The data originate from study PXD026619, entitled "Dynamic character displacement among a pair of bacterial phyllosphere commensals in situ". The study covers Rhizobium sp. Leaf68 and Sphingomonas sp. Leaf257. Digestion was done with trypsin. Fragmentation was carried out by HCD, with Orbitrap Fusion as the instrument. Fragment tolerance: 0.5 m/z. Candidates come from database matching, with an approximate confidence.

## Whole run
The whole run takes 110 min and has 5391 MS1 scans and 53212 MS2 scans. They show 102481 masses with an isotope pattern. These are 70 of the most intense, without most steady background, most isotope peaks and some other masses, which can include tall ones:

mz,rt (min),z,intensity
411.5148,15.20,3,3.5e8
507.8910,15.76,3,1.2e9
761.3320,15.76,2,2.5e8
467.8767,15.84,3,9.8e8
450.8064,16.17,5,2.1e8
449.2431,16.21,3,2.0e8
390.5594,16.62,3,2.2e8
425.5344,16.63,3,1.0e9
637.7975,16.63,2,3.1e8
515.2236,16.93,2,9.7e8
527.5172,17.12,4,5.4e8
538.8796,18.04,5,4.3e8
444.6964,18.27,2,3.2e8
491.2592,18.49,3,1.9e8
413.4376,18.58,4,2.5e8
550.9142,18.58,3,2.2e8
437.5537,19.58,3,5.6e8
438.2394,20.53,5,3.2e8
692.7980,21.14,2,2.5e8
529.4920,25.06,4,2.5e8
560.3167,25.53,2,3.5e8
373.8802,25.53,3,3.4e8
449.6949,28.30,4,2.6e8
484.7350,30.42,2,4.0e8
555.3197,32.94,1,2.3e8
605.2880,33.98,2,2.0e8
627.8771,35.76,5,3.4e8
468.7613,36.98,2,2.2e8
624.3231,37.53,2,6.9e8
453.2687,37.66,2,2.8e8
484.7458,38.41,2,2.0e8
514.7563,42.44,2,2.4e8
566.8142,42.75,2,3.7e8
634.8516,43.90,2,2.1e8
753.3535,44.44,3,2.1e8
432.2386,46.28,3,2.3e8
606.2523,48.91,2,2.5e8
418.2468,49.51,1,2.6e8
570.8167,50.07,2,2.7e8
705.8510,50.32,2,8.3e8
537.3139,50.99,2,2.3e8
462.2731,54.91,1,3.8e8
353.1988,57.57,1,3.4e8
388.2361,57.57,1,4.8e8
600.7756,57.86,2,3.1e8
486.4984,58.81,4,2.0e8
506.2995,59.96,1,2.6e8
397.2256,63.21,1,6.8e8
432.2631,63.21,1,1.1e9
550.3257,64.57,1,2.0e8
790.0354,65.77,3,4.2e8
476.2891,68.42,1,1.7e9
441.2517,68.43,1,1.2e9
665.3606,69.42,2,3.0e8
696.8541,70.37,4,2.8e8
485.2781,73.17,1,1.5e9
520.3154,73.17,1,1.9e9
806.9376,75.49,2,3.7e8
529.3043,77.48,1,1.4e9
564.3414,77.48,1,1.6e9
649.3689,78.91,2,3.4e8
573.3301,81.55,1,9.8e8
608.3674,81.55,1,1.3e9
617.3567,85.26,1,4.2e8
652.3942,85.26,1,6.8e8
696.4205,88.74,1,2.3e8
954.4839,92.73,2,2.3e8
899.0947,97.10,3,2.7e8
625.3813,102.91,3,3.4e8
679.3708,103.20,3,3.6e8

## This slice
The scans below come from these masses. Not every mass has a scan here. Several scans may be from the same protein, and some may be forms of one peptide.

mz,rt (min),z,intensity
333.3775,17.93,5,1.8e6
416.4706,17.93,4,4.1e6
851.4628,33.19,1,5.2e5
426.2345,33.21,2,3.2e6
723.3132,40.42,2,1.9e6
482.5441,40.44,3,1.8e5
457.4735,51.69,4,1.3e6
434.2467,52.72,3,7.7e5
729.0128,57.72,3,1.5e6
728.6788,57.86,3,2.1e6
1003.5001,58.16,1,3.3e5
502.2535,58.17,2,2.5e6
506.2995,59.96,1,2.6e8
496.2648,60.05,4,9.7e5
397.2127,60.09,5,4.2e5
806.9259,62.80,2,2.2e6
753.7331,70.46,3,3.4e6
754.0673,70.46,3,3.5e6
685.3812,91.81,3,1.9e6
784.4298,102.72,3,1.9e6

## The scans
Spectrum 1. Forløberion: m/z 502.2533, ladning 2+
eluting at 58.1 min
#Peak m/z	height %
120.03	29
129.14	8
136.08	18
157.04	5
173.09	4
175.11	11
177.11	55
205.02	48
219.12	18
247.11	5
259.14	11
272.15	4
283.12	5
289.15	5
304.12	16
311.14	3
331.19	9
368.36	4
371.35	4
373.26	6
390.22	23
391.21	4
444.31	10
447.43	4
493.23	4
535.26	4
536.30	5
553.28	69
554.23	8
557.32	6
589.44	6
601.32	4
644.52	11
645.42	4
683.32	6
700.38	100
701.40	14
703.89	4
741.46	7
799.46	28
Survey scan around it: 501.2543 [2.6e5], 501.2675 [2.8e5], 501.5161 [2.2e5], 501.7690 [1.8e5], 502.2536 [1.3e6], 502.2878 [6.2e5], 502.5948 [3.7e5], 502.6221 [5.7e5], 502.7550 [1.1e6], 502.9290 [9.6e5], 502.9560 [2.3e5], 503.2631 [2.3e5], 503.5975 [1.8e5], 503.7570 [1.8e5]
Suggested sequence: GFVFYTNR
ID confidence: very high, 99%
Protein: Pyridoxine/pyridoxamine 5'-phosphate oxidase (pdxH, A0ABU5LUX1, Sphingomonas sanguinis)
Fragment ions: y1 = 175.11, y2 = 289.15, y3 = 390.22, y4 = 553.28, y5 = 700.38, y6 = 799.46, b2 = 205.02, b3 = 304.12, y1-H2O = 157.04, y2-NH3 = 272.15, y3-NH3 = 373.26, y4-H2O = 535.26, y4-NH3 = 536.30, y5-NH3 = 683.32, a2 = 177.11, p-H2O^2 = 493.23, immonium F = 120.03, immonium Y = 136.08, y3 M+1 = 391.21, y4 M+1 = 554.23, y5 M+1 = 701.40

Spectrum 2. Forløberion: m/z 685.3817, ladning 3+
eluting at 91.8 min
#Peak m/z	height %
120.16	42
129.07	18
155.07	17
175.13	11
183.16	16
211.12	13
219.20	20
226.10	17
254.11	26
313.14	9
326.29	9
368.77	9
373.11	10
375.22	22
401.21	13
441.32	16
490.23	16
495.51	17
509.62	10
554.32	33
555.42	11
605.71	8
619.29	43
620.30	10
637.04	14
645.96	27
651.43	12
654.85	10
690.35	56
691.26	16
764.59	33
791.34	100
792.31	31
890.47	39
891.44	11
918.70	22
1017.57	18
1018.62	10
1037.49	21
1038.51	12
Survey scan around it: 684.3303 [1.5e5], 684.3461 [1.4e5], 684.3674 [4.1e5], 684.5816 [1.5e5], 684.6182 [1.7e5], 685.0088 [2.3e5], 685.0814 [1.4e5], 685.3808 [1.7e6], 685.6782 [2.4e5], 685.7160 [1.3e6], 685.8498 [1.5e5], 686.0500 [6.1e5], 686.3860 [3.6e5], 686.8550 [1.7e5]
Suggested sequence: LKAAGLPLPGVFVTAEDAER
ID confidence: very high, 99%
Protein: HAD-IA family hydrolase (N4G62_07740, A0ABU5LPS7, Sphingomonas sanguinis)
Fragment ions: y1 = 175.13, y3 = 375.22, y4 = 490.23, y5 = 619.29, y6 = 690.35, y7 = 791.34, y8 = 890.47, y9 = 1037.49, y12^2 = 645.96, b3 = 313.14, b5 = 441.32, b6 = 554.32, b7 = 651.43, b7^2 = 326.29, b8 = 764.59, b10 = 918.70, b11 = 1017.57, b11^2 = 509.62, y12-H2O^2 = 637.04, immonium F = 120.16, b6 M+1 = 555.42, y5 M+1 = 620.30, y6 M+1 = 691.26, y7 M+1 = 792.31, y8 M+1 = 891.44, b11 M+1 = 1018.62, y9 M+1 = 1038.51

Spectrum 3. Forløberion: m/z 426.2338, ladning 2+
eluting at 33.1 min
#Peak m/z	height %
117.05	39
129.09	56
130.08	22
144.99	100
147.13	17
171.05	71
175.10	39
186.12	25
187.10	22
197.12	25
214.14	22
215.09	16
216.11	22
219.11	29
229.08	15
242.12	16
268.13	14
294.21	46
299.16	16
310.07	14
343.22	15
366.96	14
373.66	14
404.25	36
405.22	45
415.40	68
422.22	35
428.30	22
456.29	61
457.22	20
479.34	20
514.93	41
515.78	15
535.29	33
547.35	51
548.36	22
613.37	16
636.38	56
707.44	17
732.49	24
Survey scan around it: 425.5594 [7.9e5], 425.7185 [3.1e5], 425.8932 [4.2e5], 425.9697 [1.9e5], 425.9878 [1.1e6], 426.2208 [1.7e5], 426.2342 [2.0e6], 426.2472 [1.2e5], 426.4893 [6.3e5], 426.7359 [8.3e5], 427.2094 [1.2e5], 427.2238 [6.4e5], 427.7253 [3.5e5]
Suggested sequence: SGATIQFK
ID confidence: high, 95%
Protein: Non-homologous end joining protein Ku (ku, A0ABU5LUV9, Sphingomonas sanguinis)
Fragment ions: y1 = 147.13, y2 = 294.21, y3 = 422.22, y4 = 535.29, y4^2 = 268.13, y5 = 636.38, y6 = 707.44, b2 = 144.99, b3 = 216.11, y1-H2O = 129.09, y3-H2O = 404.25, b4-H2O = 299.16, a2 = 117.05

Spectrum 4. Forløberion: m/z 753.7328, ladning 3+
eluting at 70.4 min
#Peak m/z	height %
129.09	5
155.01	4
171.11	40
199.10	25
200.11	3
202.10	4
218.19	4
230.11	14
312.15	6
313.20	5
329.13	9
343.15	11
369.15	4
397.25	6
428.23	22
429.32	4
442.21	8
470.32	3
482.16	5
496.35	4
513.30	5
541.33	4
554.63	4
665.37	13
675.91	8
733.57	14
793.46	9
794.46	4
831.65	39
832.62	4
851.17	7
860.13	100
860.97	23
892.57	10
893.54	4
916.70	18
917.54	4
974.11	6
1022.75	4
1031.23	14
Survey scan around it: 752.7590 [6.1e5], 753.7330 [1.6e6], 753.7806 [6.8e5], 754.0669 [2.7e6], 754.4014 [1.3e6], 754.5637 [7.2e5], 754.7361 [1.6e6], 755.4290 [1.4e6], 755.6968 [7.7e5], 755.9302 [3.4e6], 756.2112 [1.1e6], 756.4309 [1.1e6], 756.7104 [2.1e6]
Suggested sequence: VVNDIGPVDTDEIVKGYQVAK
ID confidence: very high, 99%
Protein: Non-homologous end joining protein Ku (ku, A0ABU5LUV9, Sphingomonas sanguinis)
Fragment ions: y2 = 218.19, y6 = 665.37, y7 = 793.46, y7^2 = 397.25, y8 = 892.57, y13^2 = 733.57, y15^2 = 831.65, y16^2 = 860.13, y17^2 = 916.70, y18^2 = 974.11, y19^2 = 1031.23, b2 = 199.10, b3 = 313.20, b4 = 428.23, b5 = 541.33, b8 = 794.46, y1-H2O = 129.09, a2 = 171.11, a5 = 513.30, b4 M+1 = 429.32, y8 M+1 = 893.54

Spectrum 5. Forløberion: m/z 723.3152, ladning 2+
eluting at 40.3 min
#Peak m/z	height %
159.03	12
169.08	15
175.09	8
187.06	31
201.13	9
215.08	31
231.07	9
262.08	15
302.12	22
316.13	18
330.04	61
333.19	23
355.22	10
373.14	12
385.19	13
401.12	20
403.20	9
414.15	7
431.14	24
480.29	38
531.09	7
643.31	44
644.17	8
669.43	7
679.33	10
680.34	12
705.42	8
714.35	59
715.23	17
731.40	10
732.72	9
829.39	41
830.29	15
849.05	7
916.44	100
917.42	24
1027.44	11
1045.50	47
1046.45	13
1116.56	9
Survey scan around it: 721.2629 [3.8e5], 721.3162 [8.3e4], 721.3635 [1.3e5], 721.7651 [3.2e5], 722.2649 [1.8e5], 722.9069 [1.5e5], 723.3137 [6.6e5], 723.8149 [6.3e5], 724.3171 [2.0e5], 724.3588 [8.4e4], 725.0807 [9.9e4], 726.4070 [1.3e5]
Suggested sequence: VDDAESDAYFASR
ID confidence: very high, 99%
Protein: Pyridoxine/pyridoxamine 5'-phosphate oxidase (pdxH, A0ABU5LUX1, Sphingomonas sanguinis)
Fragment ions: y1 = 175.09, y2 = 262.08, y3 = 333.19, y4 = 480.29, y5 = 643.31, y7 = 829.39, y8 = 916.44, y9 = 1045.50, y10 = 1116.56, b2 = 215.08, b3 = 330.04, b4 = 401.12, y3-NH3 = 316.13, y9-H2O = 1027.44, a2 = 187.06, a3 = 302.12, a4 = 373.14, y5 M+1 = 644.17, y7 M+1 = 830.29, y8 M+1 = 917.42, y9 M+1 = 1046.45

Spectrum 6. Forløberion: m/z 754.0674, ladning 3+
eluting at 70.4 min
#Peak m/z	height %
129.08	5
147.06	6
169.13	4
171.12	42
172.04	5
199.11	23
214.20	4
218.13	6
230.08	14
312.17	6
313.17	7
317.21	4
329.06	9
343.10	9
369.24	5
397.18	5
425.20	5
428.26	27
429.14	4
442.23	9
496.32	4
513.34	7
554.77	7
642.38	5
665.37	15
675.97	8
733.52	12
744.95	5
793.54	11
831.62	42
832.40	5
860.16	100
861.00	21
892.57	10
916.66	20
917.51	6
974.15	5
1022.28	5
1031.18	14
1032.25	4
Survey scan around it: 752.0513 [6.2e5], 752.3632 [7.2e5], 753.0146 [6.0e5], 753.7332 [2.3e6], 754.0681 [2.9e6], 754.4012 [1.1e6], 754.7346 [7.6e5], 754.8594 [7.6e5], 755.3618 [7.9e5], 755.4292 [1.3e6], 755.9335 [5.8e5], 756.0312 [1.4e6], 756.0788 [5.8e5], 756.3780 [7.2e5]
Suggested sequence: VVNDIGPVDTDEIVKGYQVAK at M+1
ID confidence: very high, 99%
Protein: Non-homologous end joining protein Ku (ku, A0ABU5LUV9, Sphingomonas sanguinis)
Fragment ions: y1 = 147.06, y2 = 218.13, y3 = 317.21, y6 = 665.37, y7 = 793.54, y8 = 892.57, y13^2 = 733.52, y15^2 = 831.62, y16^2 = 860.16, y17^2 = 916.66, y18^2 = 974.15, y19^2 = 1031.18, b2 = 199.11, b3 = 313.17, y1-H2O = 129.08, a2 = 171.12, a5 = 513.34, b4 or y4-NH3 = 428.26

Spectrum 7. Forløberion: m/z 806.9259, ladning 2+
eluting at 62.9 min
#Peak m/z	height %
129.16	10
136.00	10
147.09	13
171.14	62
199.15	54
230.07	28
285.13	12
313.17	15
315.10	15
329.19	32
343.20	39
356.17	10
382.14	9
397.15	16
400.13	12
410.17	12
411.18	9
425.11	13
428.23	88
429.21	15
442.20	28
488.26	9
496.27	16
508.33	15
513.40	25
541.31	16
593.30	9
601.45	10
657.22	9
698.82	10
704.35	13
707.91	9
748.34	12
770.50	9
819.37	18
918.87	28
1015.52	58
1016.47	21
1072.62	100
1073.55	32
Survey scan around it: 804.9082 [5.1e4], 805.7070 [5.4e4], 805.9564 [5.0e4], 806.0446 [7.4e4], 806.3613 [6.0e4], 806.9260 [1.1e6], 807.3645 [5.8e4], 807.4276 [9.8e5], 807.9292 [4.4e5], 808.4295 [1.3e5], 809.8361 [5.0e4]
Compared with scan 4, this peptide measures about 646.34 Da lighter. Shared peaks include that scan's b2, b3, b4 and b5. Shifted by that mass, divided by the ion's charge: scan 4's y7 to 147.09 (y1 here), y15^2 to 508.33 (y9^2 here), y17^2 to 593.30 (y11^2 here), y19^2 to 707.91 (y13^2 here).
Suggested sequence: VVNDIGPVDTDEIVK
ID confidence: very high, 99%
Protein: Non-homologous end joining protein Ku (ku, A0ABU5LUV9, Sphingomonas sanguinis)
Fragment ions: y1 = 147.09, y4 = 488.26, y6 = 704.35, y7 = 819.37, y9 = 1015.52, y9^2 = 508.33, y10 = 1072.62, y11^2 = 593.30, y13^2 = 707.91, b2 = 199.15, b3 = 313.17, b4 = 428.23, b5 = 541.31, y1-H2O = 129.16, b4-H2O = 410.17, a2 = 171.14, a3 = 285.13, a4 = 400.13, a5 = 513.40, b4 M+1 = 429.21, y9 M+1 = 1016.47, y10 M+1 = 1073.55

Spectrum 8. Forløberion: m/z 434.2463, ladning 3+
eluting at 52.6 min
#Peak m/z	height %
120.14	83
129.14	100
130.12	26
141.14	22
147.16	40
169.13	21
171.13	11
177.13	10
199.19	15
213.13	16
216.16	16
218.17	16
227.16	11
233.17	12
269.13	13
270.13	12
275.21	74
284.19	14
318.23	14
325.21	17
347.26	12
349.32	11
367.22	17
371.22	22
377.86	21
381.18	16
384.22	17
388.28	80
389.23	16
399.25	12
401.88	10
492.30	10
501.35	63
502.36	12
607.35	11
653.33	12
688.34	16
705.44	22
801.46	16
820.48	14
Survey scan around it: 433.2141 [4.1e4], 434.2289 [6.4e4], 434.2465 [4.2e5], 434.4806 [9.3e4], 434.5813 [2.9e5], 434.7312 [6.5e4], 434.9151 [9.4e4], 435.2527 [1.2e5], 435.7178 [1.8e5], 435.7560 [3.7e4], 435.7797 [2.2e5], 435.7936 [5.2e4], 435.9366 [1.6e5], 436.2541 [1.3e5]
Suggested sequence: SKPAPDGFLLGAK
ID confidence: very high, 99%
Protein: HAD-IA family hydrolase (N4G62_07740, A0ABU5LPS7, Sphingomonas sanguinis)
Fragment ions: y1 = 147.16, y2 = 218.17, y3 = 275.21, y4 = 388.28, y5 = 501.35, y7 = 705.44, y8 = 820.48, y12^2 = 607.35, b2 = 216.16, b4 = 384.22, b7 = 653.33, y1-H2O = 129.14, y4-NH3 = 371.22, y8-H2O^2 = 401.88, b4-NH3 = 367.22, b7-H2O^2 = 318.23, immonium F = 120.14, y4 M+1 = 389.23, y5 M+1 = 502.36

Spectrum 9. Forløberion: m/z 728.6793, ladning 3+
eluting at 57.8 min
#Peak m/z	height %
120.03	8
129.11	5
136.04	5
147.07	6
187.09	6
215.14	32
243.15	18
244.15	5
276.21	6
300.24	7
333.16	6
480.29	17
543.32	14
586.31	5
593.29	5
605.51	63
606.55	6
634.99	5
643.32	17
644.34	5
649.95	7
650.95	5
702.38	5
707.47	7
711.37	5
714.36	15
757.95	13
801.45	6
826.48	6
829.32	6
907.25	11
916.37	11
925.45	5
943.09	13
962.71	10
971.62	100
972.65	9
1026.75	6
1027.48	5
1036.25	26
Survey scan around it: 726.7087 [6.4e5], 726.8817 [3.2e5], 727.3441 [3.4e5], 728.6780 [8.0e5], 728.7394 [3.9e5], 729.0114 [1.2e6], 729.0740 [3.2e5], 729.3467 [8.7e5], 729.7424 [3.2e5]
Against scan 5, this peptide measures about 738.40 Da heavier. Shared peaks include scan 5's y3, y4, y5, y7 and y8.
Suggested sequence: IEGPVSRVDDAESDAYFASR
ID confidence: very high, 99%
Protein: Pyridoxine/pyridoxamine 5'-phosphate oxidase (pdxH, A0ABU5LUX1, Sphingomonas sanguinis)
Fragment ions: y3 = 333.16, y4 = 480.29, y5 = 643.32, y6 = 714.36, y7 = 829.32, y8 = 916.37, y14^2 = 801.45, y17^2 = 943.09, y18^2 = 971.62, y19^2 = 1036.25, b2 = 243.15, b3 = 300.24, b12^2 = 634.99, a2 = 215.14, a7 = 711.37, immonium F = 120.03, immonium Y = 136.04, y5 M+1 = 644.34

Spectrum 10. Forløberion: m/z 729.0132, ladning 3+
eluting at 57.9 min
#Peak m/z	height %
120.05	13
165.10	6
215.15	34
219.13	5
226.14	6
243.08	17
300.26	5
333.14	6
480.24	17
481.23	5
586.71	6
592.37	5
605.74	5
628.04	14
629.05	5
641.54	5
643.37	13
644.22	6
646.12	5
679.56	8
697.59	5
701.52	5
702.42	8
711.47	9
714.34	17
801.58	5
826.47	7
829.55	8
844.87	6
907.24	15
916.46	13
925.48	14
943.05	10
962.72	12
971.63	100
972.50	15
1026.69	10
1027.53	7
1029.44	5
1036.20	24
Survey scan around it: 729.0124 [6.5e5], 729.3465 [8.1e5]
Suggested sequence: IEGPVSRVDDAESDAYFASR at M+1
ID confidence: very high, 99%
Protein: Pyridoxine/pyridoxamine 5'-phosphate oxidase (pdxH, A0ABU5LUX1, Sphingomonas sanguinis)
Fragment ions: y3 = 333.14, y4 = 480.24, y5 = 643.37, y6 = 714.34, y8 = 916.46, y14^2 = 801.58, y15^2 = 844.87, y17^2 = 943.05, y18^2 = 971.63, y19^2 = 1036.20, b2 = 243.08, b3 = 300.26, a2 = 215.15, a7 = 711.47, a9 = 925.48, immonium F = 120.05, y4 M+1 = 481.23, y5 M+1 = 644.22

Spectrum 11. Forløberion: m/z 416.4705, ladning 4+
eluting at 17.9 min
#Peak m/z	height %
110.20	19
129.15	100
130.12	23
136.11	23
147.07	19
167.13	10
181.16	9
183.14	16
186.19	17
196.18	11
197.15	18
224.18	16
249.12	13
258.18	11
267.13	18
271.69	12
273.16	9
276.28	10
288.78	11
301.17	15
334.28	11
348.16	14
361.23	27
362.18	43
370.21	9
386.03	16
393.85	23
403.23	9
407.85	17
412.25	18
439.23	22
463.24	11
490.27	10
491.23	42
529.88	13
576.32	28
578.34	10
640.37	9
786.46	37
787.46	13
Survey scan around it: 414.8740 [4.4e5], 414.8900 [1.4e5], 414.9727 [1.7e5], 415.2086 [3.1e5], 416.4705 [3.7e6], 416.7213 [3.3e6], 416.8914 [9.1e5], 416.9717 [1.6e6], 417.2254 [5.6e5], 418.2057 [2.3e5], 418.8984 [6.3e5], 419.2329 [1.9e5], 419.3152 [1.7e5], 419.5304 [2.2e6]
Suggested sequence: QIHEPSGKPIHYEK
ID confidence: very high, 99%
Protein: Non-homologous end joining protein Ku (ku, A0ABU5LUV9, Sphingomonas sanguinis)
Fragment ions: y1 = 147.07, y2 = 276.28, y3 = 439.23, y4 = 576.32, y4^2 = 288.78, y6 = 786.46, y6^2 = 393.85, y9^2 = 529.88, y10^2 = 578.34, y1-H2O = 129.15, y2-H2O = 258.18, b2-H2O = 224.18, b3-H2O = 361.23, b3-NH3 = 362.18, b4-H2O = 490.27, b4-NH3 = 491.23, p-H2O^4 = 412.25, immonium H = 110.20, immonium Y = 136.11, y6 M+1 = 787.46

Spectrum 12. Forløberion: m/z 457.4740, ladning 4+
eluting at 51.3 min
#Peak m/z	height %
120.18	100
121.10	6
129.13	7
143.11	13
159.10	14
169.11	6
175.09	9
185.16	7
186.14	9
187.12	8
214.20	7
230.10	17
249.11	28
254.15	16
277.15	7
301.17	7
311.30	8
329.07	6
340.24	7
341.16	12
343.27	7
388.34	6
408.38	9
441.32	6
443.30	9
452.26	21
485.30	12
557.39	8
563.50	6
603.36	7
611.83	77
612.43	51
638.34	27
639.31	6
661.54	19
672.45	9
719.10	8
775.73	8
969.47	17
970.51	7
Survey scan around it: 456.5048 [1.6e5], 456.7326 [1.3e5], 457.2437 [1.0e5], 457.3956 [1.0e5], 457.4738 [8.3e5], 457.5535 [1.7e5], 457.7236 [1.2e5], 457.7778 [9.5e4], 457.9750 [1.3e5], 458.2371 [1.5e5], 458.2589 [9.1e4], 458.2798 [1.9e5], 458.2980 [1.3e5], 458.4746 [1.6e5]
Suggested sequence: FEGGDVPRPPHWGGYR
ID confidence: very high, 99%
Protein: Pyridoxine/pyridoxamine 5'-phosphate oxidase (pdxH, A0ABU5LUX1, Sphingomonas sanguinis)
Fragment ions: y1 = 175.09, y4 = 452.26, y5 = 638.34, y6^2 = 388.34, y8 = 969.47, y8^2 = 485.30, y9^2 = 563.50, y10^2 = 611.83, y10^3 = 408.38, y11^2 = 661.54, y11^3 = 441.32, y12^2 = 719.10, y14^2 = 775.73, b2 = 277.15, a2 = 249.11, immonium F = 120.18, immonium W = 159.10, y5 M+1 = 639.31, y8 M+1 = 970.51

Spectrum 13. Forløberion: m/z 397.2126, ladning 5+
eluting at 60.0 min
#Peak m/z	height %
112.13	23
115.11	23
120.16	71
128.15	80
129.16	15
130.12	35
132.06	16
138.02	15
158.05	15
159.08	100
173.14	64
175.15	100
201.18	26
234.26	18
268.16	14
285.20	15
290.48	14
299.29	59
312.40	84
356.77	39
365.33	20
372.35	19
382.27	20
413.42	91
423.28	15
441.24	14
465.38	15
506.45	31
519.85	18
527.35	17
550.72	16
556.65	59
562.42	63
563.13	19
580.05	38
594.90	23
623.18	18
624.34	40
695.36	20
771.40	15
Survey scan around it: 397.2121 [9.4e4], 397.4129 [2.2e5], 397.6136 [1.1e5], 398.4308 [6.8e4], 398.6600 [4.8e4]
Suggested sequence: VTPQRIEFWLDREHR
ID confidence: very high, 99%
Protein: Pyridoxine/pyridoxamine 5'-phosphate oxidase (pdxH, A0ABU5LUX1, Sphingomonas sanguinis)
Fragment ions: y1 = 175.15, y2 = 312.40, y3 = 441.24, y4^2 = 299.29, y5^2 = 356.77, y7^2 = 506.45, y8^2 = 580.05, y11^3 = 519.85, y12^3 = 562.42, y13^3 = 594.90, b2 = 201.18, b12^2 = 771.40, y1-NH3 = 158.05, y3-H2O = 423.28, a2 = 173.14, b6 or y5-NH3 = 695.36, immonium F = 120.16, immonium W = 159.08

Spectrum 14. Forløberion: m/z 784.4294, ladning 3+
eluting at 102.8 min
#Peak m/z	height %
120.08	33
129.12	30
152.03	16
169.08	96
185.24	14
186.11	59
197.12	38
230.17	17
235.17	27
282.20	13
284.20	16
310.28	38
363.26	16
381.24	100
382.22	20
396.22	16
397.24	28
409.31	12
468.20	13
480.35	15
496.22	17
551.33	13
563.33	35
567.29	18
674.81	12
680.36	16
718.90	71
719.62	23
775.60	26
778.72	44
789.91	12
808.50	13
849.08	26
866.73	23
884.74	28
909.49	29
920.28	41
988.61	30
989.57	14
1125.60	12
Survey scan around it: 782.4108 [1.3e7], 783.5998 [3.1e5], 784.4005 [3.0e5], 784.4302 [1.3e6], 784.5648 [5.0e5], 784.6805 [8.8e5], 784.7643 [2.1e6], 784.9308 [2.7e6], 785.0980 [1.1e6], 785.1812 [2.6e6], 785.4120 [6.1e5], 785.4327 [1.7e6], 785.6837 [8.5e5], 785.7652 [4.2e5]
Suggested sequence: QGLDVAAFLPTIHGVQSVETIR
ID confidence: high, 90%
Protein: HAD-IA family hydrolase (N4G62_07740, A0ABU5LPS7, Sphingomonas sanguinis)
Fragment ions: y9 = 988.61, y10 = 1125.60, y10^2 = 563.33, y13^2 = 718.90, y14^2 = 775.60, y15^2 = 849.08, y16^2 = 884.74, y17^2 = 920.28, b2 = 186.11, b2-NH3 = 169.08, b3-NH3 = 282.20, b4-H2O = 396.22, b4-NH3 = 397.24, b5-NH3 = 496.22, b6-NH3 = 567.29, p-H2O^3 = 778.72, immonium F = 120.08, y9 M+1 = 989.57

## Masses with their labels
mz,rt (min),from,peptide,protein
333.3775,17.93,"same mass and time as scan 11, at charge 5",QIHEPSGKPIHYEK,Non-homologous end joining protein Ku (A0ABU5LUV9)
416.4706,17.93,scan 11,QIHEPSGKPIHYEK,Non-homologous end joining protein Ku (A0ABU5LUV9)
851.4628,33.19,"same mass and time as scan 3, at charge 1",SGATIQFK,Non-homologous end joining protein Ku (A0ABU5LUV9)
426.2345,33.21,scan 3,SGATIQFK,Non-homologous end joining protein Ku (A0ABU5LUV9)
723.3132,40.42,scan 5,VDDAESDAYFASR,pdxH
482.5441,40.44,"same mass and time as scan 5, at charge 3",VDDAESDAYFASR,pdxH
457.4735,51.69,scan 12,FEGGDVPRPPHWGGYR,pdxH
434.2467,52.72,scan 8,SKPAPDGFLLGAK,HAD-IA family hydrolase (A0ABU5LPS7)
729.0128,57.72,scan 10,IEGPVSRVDDAESDAYFASR at M+1,pdxH
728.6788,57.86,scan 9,IEGPVSRVDDAESDAYFASR,pdxH
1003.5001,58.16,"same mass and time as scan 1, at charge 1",GFVFYTNR,pdxH
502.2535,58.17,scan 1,GFVFYTNR,pdxH
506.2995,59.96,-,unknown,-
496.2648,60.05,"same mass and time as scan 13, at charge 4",VTPQRIEFWLDREHR,pdxH
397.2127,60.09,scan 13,VTPQRIEFWLDREHR,pdxH
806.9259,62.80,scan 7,VVNDIGPVDTDEIVK,Non-homologous end joining protein Ku (A0ABU5LUV9)
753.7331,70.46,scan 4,VVNDIGPVDTDEIVKGYQVAK,Non-homologous end joining protein Ku (A0ABU5LUV9)
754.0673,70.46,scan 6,VVNDIGPVDTDEIVKGYQVAK at M+1,Non-homologous end joining protein Ku (A0ABU5LUV9)
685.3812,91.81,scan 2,LKAAGLPLPGVFVTAEDAER,HAD-IA family hydrolase (A0ABU5LPS7)
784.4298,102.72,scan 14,QGLDVAAFLPTIHGVQSVETIR,HAD-IA family hydrolase (A0ABU5LPS7)

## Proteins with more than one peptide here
- Scans 1, 5, 9, 10, 12 and 13: 5 peptides of Pyridoxine/pyridoxamine 5'-phosphate oxidase (pdxH, A0ABU5LUX1, Sphingomonas sanguinis). These scans cover residues 52-59, 88-107 and 141-171 of its 193 residues.
- Scans 2, 8 and 14: 3 peptides of HAD-IA family hydrolase (N4G62_07740, A0ABU5LPS7, Sphingomonas sanguinis). These scans cover residues 39-60 and 120-152 of its 220 residues.
- Scans 3, 4, 6, 7 and 11: 4 peptides of Non-homologous end joining protein Ku (ku, A0ABU5LUV9, Sphingomonas sanguinis). These scans cover residues 28-70 of its 295 residues.